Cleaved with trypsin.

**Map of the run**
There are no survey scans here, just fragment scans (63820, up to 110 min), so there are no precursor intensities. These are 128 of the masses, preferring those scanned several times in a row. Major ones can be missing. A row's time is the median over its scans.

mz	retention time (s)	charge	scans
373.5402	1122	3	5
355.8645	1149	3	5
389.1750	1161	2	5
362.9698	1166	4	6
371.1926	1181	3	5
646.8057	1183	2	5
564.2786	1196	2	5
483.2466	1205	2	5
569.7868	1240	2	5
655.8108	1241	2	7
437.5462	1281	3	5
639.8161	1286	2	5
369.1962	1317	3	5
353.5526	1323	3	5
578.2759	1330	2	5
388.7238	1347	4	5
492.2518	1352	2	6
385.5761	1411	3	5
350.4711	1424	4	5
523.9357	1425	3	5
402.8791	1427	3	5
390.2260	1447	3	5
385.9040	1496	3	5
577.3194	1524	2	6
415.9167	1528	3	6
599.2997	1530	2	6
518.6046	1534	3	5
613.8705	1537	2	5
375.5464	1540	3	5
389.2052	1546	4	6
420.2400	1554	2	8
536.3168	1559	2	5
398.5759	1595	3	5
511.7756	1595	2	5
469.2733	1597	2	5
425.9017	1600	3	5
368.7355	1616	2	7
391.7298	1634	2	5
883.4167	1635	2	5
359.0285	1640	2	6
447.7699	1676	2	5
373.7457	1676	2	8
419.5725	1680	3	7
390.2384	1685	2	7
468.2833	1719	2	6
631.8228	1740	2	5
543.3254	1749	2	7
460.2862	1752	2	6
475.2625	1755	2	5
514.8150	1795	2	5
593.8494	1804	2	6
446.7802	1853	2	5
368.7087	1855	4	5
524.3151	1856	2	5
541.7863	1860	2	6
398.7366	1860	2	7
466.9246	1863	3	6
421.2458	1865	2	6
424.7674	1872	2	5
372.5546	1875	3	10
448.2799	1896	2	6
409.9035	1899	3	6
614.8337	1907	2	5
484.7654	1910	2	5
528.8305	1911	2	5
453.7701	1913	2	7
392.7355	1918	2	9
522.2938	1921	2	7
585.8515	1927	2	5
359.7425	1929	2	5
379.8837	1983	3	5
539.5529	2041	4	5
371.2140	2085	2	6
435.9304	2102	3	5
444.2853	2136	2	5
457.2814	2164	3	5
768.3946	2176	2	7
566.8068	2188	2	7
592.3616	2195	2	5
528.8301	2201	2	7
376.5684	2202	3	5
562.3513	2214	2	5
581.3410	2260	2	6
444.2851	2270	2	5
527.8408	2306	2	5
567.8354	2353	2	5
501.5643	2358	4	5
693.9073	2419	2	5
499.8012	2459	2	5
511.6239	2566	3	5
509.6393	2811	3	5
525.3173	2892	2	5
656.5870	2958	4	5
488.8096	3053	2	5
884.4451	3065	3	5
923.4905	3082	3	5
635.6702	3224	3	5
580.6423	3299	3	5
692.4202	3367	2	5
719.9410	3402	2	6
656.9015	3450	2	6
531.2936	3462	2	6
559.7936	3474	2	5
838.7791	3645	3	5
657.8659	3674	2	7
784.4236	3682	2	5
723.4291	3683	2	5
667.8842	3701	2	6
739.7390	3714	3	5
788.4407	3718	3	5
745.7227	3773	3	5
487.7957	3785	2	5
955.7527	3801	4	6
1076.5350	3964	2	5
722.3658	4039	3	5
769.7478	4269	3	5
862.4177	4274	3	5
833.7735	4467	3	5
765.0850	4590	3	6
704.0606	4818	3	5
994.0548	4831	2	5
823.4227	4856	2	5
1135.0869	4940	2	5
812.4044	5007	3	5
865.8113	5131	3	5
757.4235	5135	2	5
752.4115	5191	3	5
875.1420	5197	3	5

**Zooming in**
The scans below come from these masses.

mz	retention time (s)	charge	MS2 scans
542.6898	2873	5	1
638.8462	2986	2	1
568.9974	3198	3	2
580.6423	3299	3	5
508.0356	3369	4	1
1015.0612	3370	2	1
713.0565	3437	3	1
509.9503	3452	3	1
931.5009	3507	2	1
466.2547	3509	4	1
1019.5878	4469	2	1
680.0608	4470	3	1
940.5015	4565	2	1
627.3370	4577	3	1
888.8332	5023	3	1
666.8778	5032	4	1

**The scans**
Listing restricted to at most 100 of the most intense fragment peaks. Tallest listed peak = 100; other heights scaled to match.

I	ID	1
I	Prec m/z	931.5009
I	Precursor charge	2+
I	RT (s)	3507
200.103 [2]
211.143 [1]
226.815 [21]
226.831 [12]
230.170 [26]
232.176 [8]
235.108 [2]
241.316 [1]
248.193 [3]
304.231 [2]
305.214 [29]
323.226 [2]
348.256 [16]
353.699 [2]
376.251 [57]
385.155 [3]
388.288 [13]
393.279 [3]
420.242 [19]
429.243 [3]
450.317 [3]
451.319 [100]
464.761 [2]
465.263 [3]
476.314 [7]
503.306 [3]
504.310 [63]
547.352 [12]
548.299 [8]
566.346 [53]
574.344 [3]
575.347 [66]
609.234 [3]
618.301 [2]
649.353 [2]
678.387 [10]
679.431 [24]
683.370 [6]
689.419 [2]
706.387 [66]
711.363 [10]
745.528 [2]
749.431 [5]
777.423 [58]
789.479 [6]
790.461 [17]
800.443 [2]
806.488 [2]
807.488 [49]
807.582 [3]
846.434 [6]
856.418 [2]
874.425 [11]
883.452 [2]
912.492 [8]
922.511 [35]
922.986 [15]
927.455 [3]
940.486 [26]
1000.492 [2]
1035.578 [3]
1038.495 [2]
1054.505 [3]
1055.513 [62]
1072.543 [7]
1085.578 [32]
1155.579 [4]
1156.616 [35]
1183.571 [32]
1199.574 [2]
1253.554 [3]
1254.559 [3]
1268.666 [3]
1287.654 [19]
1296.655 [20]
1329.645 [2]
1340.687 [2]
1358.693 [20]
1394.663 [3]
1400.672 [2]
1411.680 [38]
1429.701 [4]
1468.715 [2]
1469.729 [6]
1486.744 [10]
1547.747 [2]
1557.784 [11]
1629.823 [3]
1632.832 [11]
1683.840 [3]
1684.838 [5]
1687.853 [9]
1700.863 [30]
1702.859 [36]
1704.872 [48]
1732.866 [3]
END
Rank 1: (tmtpro)-AQAMAYDQIDK(tmtpro) (very high, 99%)
Interpreted peaks: {"int(QA)": 200.103, "int(AY)": 235.108, "whole tag": 305.214, "a1": 348.256, "b1": 376.251, "y1": 451.319, "a2": 476.314, "b2": 504.310, "a3": 547.352, "y2": 566.346, "b3": 575.347, "a4": 678.387, "y3": 679.431, "b4": 706.387, "a5": 749.431, "b5": 777.423, "y4-18": 789.479, "y4-17": 790.461, "y4": 807.488, "a6": 912.492, "y5": 922.511, "prec-17^2": 922.986, "b6": 940.486, "b7-17": 1038.495, "b7": 1055.513, "y6": 1085.578, "a8": 1155.579, "y7": 1156.616, "b8": 1183.571, "a9": 1268.666, "y8": 1287.654, "b9": 1296.655, "y9-18": 1340.687, "y9": 1358.693, "b10-17": 1394.663, "b10": 1411.680, "y10-17": 1469.729, "y10": 1486.744}

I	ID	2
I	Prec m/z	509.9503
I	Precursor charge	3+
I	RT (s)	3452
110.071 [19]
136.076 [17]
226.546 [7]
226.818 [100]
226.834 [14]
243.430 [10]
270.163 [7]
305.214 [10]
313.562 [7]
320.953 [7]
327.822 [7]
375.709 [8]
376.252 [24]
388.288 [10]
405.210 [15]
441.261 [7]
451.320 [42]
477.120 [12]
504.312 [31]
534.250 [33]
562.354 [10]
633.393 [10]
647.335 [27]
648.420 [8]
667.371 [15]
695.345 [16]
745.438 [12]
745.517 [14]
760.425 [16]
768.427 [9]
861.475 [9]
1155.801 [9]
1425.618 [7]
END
Rank 1: (tmtpro)-AQYTLIETER (very high, 99%)
Interpreted peaks: {"Y immonium": 136.076, "whole tag": 305.214, "b1": 376.252, "y3": 405.210, "b2": 504.312, "y4": 534.250, "y5": 647.335, "b3": 667.371, "y6": 760.425, "b4": 768.427, "y7": 861.475}

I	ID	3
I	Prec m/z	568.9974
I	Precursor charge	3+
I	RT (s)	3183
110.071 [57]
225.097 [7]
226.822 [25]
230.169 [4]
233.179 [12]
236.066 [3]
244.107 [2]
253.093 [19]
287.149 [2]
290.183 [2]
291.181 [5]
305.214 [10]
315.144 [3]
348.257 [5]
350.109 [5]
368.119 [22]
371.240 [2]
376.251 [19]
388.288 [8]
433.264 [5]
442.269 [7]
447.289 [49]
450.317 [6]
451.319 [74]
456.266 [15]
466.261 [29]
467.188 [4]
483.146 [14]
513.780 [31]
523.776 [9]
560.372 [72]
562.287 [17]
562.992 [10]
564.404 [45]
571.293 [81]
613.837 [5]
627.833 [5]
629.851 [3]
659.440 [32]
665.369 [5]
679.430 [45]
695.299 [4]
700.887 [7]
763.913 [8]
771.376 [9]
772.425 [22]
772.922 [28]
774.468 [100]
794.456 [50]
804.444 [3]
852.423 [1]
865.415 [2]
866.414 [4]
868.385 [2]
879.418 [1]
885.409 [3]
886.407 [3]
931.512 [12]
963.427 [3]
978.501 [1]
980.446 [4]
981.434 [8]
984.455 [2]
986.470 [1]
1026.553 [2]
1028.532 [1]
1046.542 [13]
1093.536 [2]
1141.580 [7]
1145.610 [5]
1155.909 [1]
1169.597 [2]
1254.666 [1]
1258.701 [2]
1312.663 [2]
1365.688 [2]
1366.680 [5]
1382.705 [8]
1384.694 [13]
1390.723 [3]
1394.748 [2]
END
Rank 1: (tmtpro)-AALVDHDN(deam)IK(tmtpro) (very high, 99%)
Interpreted peaks: {"H immonium": 110.071, "int(DH-28)": 225.097, "int(DH)": 253.093, "whole tag": 305.214, "a1": 348.257, "int(DHD)": 368.119, "b1": 376.251, "b2": 447.289, "y1": 451.319, "b6^2": 456.266, "y5^2": 466.261, "int(VDHD)": 467.188, "int(DHDN(deam))": 483.146, "b7^2": 513.780, "y6^2": 523.776, "b3": 560.372, "b8-18^2": 562.287, "prec-18^3": 562.992, "y2": 564.404, "b8^2": 571.293, "b9^2": 627.833, "y8^2": 629.851, "b4": 659.440, "y9^2": 665.369, "y3": 679.430, "b5": 774.468, "y4": 794.456, "y5": 931.512, "b7": 1026.553, "y6-18": 1028.532, "y6": 1046.542, "b8": 1141.580, "y7": 1145.610, "b9": 1254.666, "y8": 1258.701}

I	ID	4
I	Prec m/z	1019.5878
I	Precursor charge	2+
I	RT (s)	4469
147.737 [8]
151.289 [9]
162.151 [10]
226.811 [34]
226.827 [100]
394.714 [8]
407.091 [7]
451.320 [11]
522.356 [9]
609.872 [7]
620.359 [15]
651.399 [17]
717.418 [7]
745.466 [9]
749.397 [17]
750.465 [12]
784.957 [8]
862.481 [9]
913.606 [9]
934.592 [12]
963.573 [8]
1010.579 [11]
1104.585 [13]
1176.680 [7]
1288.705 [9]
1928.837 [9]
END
Rank 1: (tmtpro)-TVDELNQALVEAK(tmtpro) (very high, 99%)
Interpreted peaks: {"y1": 451.320, "y2": 522.356, "b3": 620.359, "y3": 651.399, "b4": 749.397, "y4": 750.465, "b5": 862.481, "y6": 934.592, "prec-18^2": 1010.579, "b7": 1104.585, "y8": 1176.680, "b9": 1288.705}

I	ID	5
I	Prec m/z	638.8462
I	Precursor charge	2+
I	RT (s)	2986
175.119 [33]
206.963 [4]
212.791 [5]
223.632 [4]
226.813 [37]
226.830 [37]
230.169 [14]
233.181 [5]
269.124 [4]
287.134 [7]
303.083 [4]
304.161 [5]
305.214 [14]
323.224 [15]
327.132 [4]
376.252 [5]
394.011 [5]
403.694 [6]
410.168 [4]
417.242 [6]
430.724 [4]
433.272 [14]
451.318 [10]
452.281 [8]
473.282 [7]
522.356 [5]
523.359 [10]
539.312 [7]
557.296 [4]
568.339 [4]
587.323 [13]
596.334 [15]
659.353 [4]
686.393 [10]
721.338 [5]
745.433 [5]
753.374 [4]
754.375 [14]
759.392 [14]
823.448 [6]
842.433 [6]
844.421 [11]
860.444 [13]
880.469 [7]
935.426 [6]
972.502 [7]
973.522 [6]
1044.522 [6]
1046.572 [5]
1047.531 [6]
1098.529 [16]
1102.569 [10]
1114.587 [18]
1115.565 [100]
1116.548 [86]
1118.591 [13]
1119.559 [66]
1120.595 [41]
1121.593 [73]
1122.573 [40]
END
Rank 1: (tmtpro)-QYYTLER (very high, 99%)
Interpreted peaks: {"y1": 175.119, "y2-17": 287.134, "y2": 304.161, "whole tag": 305.214, "y3": 417.242, "b1": 433.272, "a2": 568.339, "b2": 596.334, "b3": 759.392, "b4-18": 842.433, "y6": 844.421, "b4": 860.444, "b5": 973.522, "b6": 1102.569}

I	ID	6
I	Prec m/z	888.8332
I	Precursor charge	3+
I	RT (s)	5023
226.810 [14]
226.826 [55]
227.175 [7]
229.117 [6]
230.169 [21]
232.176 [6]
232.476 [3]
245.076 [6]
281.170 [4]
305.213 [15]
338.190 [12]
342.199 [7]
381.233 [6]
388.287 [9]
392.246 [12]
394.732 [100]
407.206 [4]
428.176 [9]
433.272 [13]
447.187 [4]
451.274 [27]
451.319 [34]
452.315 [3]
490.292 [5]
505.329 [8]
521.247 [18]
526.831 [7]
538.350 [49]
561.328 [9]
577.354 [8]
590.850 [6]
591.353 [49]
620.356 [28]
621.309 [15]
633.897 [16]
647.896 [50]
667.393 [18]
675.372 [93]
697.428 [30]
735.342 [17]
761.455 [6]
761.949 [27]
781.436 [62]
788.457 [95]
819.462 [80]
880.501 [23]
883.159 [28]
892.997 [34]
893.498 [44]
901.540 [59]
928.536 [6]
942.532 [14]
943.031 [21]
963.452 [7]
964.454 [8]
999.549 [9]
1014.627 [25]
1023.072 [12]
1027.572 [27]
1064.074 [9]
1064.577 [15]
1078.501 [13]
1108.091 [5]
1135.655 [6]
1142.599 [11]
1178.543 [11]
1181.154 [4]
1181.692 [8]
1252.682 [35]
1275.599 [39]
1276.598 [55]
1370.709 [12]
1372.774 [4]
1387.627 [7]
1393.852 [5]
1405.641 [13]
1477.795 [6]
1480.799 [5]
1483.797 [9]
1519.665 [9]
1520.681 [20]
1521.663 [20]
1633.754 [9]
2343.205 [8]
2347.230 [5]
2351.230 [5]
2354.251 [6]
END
Rank 1: (tmtpro)-SIDK(tmtpro)EIVEDFVNESK(tmtpro) (very high, 99%)
Interpreted peaks: {"whole tag": 305.213, "int(EIV)": 342.199, "b1": 392.246, "y1": 451.319, "b2": 505.329, "b4^2": 526.831, "y2": 538.350, "b5^2": 591.353, "b3": 620.356, "b6^2": 647.896, "y3": 667.393, "b7^2": 697.428, "b8^2": 761.949, "y4": 781.436, "b9^2": 819.462, "y5": 880.501, "prec-17^3": 883.159, "b10^2": 892.997, "b10^2 M+1": 893.498, "b11^2": 942.532, "b11^2 M+1": 943.031, "b12^2": 999.549, "y12^2": 1023.072, "y6": 1027.572, "b13^2": 1064.074, "b13^2 M+1": 1064.577, "y7": 1142.599, "b5": 1181.692, "y9": 1370.709, "b7": 1393.852, "y10": 1483.797}

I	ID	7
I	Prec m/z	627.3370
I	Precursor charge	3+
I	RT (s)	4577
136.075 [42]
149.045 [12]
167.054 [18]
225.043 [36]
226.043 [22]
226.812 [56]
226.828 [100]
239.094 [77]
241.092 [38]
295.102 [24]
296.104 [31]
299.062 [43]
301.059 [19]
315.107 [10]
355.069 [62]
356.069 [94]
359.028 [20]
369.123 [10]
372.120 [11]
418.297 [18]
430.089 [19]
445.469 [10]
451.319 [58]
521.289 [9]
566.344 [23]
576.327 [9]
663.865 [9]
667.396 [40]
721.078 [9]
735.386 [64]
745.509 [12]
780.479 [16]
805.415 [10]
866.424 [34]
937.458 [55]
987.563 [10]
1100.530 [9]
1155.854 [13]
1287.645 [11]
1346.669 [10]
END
Rank 1: (tmtpro)-ISDDMAYLTDK(tmtpro) (very high, 99%)
Interpreted peaks: {"Y immonium": 136.075, "b1": 418.297, "y1": 451.319, "y2": 566.344, "y3": 667.396, "b4": 735.386, "y4": 780.479, "b5": 866.424, "b6": 937.458, "b7": 1100.530}

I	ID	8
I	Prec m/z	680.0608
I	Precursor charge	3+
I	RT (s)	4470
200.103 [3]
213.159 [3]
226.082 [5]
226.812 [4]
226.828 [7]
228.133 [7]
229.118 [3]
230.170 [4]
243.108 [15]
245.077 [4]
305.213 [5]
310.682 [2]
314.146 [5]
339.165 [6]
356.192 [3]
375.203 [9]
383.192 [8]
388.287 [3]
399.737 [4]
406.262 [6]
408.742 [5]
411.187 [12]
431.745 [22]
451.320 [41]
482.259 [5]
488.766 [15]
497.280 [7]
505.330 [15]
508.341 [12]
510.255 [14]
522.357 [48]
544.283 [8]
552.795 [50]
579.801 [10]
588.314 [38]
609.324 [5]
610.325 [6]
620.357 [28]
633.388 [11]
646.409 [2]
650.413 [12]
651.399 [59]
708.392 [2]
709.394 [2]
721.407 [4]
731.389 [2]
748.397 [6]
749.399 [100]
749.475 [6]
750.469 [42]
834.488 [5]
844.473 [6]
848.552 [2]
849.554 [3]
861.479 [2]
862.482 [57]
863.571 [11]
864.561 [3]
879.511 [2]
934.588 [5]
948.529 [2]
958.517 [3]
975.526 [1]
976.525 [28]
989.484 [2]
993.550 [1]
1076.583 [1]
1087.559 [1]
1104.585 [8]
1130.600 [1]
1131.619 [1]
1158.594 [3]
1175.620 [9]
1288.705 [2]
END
Same neutral mass as scan 4, in a different charge state and at about the same time. Shared peaks include that scan's b5, b7, b9, y1, y2, y3, y4 and y6.
Rank 1: (tmtpro)-TVDELNQALVEAK(tmtpro) (very high, 99%)
Interpreted peaks: {"int(QA)": 200.103, "int(LV)": 213.159, "int(LN)": 228.133, "int(VE)": 229.118, "int(NQ)": 243.108, "int(DE)": 245.077, "whole tag": 305.213, "int(NQA)": 314.146, "int(LNQ)": 356.192, "b1": 406.262, "y1": 451.320, "b2": 505.330, "y2": 522.357, "b3": 620.357, "y3-18": 633.388, "y3": 651.399, "a4": 721.407, "b4-18": 731.389, "b4": 749.399, "y4": 750.469, "a5": 834.488, "b5-18": 844.473, "b5": 862.482, "y6": 934.588, "a6": 948.529, "b6-18": 958.517, "b6": 976.525, "a7": 1076.583, "b7-17": 1087.559, "b7": 1104.585, "b8-17": 1158.594, "b8": 1175.620, "b9": 1288.705}

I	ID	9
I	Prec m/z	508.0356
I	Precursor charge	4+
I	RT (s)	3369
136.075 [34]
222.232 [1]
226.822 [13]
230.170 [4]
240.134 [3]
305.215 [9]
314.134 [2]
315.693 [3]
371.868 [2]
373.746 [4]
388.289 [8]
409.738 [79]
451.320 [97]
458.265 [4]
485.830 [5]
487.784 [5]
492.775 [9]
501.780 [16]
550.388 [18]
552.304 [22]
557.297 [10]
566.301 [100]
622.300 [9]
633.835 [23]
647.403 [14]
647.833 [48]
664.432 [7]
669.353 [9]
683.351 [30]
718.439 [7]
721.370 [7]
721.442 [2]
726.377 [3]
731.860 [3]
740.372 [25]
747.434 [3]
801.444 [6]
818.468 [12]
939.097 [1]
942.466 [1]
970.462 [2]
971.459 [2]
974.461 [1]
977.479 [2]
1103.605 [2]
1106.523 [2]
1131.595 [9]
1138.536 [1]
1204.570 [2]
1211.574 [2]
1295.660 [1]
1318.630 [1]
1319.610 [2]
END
Rank 1: (tmtpro)-ERLDPSEYANVK(tmtpro) (very high, 99%)
Interpreted peaks: {"Y immonium": 136.075, "whole tag": 305.215, "int(PSE)": 314.134, "b4^2": 409.738, "y1": 451.320, "b5^2": 458.265, "b6-18^2": 492.775, "b6^2": 501.780, "y2": 550.388, "b7-18^2": 557.297, "b7^2": 566.301, "y3-17": 647.403, "b8^2": 647.833, "y3": 664.432, "b9^2": 683.351, "y4-17": 718.439, "b10-17^2": 731.860, "b10^2": 740.372, "b4-17": 801.444, "b4": 818.468, "a7": 1103.605, "b7": 1131.595}

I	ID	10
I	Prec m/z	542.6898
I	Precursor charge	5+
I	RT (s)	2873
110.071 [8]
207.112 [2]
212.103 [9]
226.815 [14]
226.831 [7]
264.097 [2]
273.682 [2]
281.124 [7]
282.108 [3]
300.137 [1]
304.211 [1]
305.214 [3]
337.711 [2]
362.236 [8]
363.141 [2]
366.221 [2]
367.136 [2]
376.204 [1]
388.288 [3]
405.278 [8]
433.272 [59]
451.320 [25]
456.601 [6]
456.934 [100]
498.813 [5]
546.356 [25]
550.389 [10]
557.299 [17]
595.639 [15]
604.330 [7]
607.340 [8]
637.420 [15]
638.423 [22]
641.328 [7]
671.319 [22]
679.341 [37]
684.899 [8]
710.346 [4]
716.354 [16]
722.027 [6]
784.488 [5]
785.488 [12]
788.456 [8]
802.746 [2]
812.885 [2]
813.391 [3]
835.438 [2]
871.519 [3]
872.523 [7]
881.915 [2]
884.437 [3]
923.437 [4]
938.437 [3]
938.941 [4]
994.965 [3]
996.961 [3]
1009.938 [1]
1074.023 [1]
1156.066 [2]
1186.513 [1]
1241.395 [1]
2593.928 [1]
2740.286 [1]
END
Rank 1: (tmtpro)-GALQGGHDEGDSREELFK(tmtpro)R (very high, 99%)
Interpreted peaks: {"H immonium": 110.071, "y2^2": 304.211, "whole tag": 305.214, "b1": 362.236, "int(GGHD)": 367.136, "a2": 405.278, "b2": 433.272, "y8^3": 456.934, "y5^2": 498.813, "b3": 546.356, "y11^3": 557.299, "y12^3": 595.639, "y13^3": 641.328, "b11^2": 671.319, "y15^3": 679.341, "y8^2": 684.899, "y16^3": 722.027, "b6": 788.456, "y11^2": 835.438, "y12-17^2": 884.437, "y16-17^2": 1074.023}

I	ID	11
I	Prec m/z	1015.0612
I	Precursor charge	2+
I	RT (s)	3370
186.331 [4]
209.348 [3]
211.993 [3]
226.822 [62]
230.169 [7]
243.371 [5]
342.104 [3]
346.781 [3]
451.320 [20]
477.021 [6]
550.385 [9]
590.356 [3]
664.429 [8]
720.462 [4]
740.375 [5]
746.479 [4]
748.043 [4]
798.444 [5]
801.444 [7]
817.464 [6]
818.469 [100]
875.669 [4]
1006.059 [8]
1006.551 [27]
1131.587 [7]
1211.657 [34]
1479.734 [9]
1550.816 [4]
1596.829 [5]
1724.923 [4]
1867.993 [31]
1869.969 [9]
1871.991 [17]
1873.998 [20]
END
Same neutral mass as scan 9, in a different charge state and at about the same time. Shared peaks include that scan's b4, b7, b10^2, y1, y2 and y3.
Rank 1: (tmtpro)-ERLDPSEYANVK(tmtpro) (very high, 99%)
Interpreted peaks: {"y1": 451.320, "y2": 550.385, "b2": 590.356, "y3": 664.429, "b10^2": 740.375, "y11^2": 798.444, "b4-17": 801.444, "b4": 818.469, "prec-18^2": 1006.059, "prec-17^2": 1006.551, "b7": 1131.587, "y8": 1211.657, "b10": 1479.734}

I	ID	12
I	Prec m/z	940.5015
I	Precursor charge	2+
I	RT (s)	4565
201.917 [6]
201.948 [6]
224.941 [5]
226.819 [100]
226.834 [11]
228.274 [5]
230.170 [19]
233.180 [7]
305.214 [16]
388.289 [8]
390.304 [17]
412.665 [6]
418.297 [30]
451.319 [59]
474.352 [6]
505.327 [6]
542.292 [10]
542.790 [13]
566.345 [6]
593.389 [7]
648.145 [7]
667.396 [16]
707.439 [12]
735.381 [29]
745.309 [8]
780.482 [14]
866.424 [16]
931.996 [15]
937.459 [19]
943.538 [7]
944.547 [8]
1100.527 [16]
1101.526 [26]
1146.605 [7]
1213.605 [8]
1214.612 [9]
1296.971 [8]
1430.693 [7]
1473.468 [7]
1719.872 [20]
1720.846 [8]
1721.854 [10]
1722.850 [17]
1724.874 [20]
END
The same neutral mass as scan 7, in a different charge state and at about the same time. Recurring here: that scan's b4, b5, b6, b7, y1, y2, y3 and y4.
Rank 1: (tmtpro)-ISDDMAYLTDK(tmtpro) (very high, 99%)
Interpreted peaks: {"whole tag": 305.214, "a1": 390.304, "b1": 418.297, "y1": 451.319, "b2": 505.327, "y2": 566.345, "y3": 667.396, "b4": 735.381, "y4": 780.482, "b5": 866.424, "b6": 937.459, "y5": 943.538, "y5 M+1": 944.547, "b7": 1100.527, "b8": 1213.605, "b8 M+1": 1214.612}

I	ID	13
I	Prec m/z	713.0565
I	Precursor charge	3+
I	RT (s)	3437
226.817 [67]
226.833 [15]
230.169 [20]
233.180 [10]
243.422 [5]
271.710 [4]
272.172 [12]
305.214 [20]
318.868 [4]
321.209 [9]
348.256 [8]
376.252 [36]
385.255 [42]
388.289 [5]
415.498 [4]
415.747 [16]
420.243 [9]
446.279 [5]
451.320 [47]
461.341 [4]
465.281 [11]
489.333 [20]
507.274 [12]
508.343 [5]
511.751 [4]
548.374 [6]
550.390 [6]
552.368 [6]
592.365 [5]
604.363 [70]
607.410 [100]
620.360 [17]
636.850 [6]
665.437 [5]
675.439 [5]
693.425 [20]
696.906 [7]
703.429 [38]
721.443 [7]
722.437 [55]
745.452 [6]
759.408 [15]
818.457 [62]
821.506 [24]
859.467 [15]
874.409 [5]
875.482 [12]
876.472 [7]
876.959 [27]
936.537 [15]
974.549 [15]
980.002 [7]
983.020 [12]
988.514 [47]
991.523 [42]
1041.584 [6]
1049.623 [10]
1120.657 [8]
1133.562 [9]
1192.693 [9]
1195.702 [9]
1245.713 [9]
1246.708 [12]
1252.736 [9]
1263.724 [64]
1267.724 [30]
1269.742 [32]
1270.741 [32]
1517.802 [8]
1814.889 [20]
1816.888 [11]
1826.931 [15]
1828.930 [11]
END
Rank 1: (tmtpro)-DSLPNK(tmtpro)EMNDLPR (high, 90%)
Interpreted peaks: {"y2": 272.172, "whole tag": 305.214, "y3": 385.255, "b1": 420.243, "b2": 507.274, "a3": 592.365, "b3": 620.360, "b7^2": 696.906, "y10^2": 759.408, "y12^2": 859.467, "y7": 874.409, "b10^2": 876.959, "y10": 1517.802}
Likely co-fragmented peptide: (tmtpro)-LEVDGGVK(tmtpro)/2 at m/z 712.93, with y1 451.320, y2 550.390, y3 607.410, b5 818.457, b6 875.482, b7 974.549

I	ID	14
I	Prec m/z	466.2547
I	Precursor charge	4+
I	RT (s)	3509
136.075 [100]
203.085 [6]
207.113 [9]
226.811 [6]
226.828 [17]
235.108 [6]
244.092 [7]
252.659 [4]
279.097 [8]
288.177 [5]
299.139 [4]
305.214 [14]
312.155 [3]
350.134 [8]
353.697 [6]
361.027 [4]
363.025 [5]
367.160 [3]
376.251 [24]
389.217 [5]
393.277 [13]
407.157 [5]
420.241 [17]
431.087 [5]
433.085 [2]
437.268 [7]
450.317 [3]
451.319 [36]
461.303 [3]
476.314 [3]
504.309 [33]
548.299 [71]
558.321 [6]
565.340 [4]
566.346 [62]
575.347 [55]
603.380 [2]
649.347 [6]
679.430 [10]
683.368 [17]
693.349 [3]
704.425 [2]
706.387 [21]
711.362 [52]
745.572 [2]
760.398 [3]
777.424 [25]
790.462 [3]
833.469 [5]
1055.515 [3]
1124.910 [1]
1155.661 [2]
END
Same neutral mass as scan 1, at another charge and at about the same time. Shared peaks include scan 1's b2, b3, b4, b5, b7, y1, y2 and y3.
Rank 1: (tmtpro)-AQAMAYDQIDK(tmtpro) (very high, 99%)
Interpreted peaks: {"Y immonium": 136.075, "int(AM)": 203.085, "int(AY-28)": 207.113, "int(AY)": 235.108, "int(DQ)": 244.092, "int(YD)": 279.097, "whole tag": 305.214, "int(AYD)": 350.134, "b1": 376.251, "int(YDQ)": 407.157, "y1": 451.319, "a2": 476.314, "b2": 504.309, "b3-17": 558.321, "y2": 566.346, "b3": 575.347, "y3": 679.430, "b4": 706.387, "b5-17": 760.398, "b5": 777.424, "y4-17": 790.462, "b7": 1055.515}

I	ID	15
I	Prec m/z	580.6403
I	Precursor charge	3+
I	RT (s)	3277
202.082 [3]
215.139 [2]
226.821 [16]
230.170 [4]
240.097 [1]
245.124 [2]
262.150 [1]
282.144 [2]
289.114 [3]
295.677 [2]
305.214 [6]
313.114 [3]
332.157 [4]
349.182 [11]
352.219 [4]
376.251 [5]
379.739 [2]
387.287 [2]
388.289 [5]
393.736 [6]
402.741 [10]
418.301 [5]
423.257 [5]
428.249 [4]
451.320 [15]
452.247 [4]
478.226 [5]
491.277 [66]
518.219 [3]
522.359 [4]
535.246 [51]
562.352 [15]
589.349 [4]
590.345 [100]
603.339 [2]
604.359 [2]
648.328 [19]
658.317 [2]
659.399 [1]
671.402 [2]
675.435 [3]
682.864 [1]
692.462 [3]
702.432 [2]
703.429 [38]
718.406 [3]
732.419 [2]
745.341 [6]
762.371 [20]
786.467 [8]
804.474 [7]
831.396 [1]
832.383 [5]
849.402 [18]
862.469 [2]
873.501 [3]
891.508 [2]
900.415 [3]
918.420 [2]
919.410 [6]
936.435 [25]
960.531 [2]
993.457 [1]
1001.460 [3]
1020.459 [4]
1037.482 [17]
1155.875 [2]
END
Rank 1: (tmtpro)-ADVLTSSNLGESSR (very high, 99%)
Interpreted peaks: {"int(SN)": 202.082, "int(LT)": 215.139, "y2-17": 245.124, "y2": 262.150, "int(SSN)": 289.114, "whole tag": 305.214, "y3-17": 332.157, "y3": 349.182, "b1": 376.251, "y4": 478.226, "b2": 491.277, "y5-17": 518.219, "y5": 535.246, "a3": 562.352, "b3": 590.345, "y6": 648.328, "a4": 675.435, "b4": 703.429, "y7-17": 745.341, "y7": 762.371, "b5-18": 786.467, "b5": 804.474, "y8-18": 831.396, "y8-17": 832.383, "y8": 849.402, "b6-18": 873.501, "b6": 891.508, "y9-18": 918.420, "y9-17": 919.410, "y9": 936.435, "b7-18": 960.531, "y10-17": 1020.459, "y10": 1037.482}

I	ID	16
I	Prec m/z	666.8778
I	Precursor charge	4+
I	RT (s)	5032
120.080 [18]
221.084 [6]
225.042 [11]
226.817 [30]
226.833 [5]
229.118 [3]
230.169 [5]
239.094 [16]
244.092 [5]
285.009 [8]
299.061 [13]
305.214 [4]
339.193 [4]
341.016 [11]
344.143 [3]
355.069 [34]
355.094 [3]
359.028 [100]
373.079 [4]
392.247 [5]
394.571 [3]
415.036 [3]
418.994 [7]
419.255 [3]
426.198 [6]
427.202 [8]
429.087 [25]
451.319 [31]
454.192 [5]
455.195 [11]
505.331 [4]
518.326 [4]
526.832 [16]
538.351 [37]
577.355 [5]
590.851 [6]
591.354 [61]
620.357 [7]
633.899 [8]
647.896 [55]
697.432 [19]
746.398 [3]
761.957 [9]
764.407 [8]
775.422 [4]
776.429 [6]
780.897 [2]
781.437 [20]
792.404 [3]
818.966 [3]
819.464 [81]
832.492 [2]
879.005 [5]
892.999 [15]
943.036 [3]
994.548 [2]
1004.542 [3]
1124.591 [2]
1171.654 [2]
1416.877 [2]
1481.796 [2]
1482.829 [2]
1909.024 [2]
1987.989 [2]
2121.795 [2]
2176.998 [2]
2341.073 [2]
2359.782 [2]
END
Same neutral mass as scan 6, at another charge and at about the same time. The peaks in common include that scan's b6^2, b7^2, b8^2, b9^2, b10^2, y1, y2 and y4.
Rank 1: (tmtpro)-SIDK(tmtpro)EIVEDFVNESK(tmtpro) (very high, 99%)
Interpreted peaks: {"F immonium": 120.080, "int(ID)": 229.118, "int(NE)": 244.092, "whole tag": 305.214, "int(VED)": 344.143, "b1": 392.247, "y1": 451.319, "b2": 505.331, "b4^2": 526.832, "y2": 538.351, "b5^2": 591.354, "b3": 620.357, "b6^2": 647.896, "b7^2": 697.432, "b8^2": 761.957, "y4-17": 764.407, "y4": 781.437, "b9^2": 819.464, "b10^2": 892.999, "y7-18": 1124.591}

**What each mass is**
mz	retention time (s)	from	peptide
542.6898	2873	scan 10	(tmtpro)-GALQGGHDEGDSREELFK(tmtpro)R
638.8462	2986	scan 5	(tmtpro)-QYYTLER
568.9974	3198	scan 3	(tmtpro)-AALVDHDN(deam)IK(tmtpro)
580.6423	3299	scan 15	(tmtpro)-ADVLTSSNLGESSR
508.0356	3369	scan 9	(tmtpro)-ERLDPSEYANVK(tmtpro)
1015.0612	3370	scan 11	(tmtpro)-ERLDPSEYANVK(tmtpro)
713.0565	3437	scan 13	(tmtpro)-DSLPNK(tmtpro)EMNDLPR
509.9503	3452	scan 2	(tmtpro)-AQYTLIETER
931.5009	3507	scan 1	(tmtpro)-AQAMAYDQIDK(tmtpro)
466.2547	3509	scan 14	(tmtpro)-AQAMAYDQIDK(tmtpro)
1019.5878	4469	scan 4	(tmtpro)-TVDELNQALVEAK(tmtpro)
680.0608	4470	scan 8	(tmtpro)-TVDELNQALVEAK(tmtpro)
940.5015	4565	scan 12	(tmtpro)-ISDDMAYLTDK(tmtpro)
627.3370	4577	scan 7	(tmtpro)-ISDDMAYLTDK(tmtpro)
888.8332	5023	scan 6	(tmtpro)-SIDK(tmtpro)EIVEDFVNESK(tmtpro)
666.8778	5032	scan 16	(tmtpro)-SIDK(tmtpro)EIVEDFVNESK(tmtpro)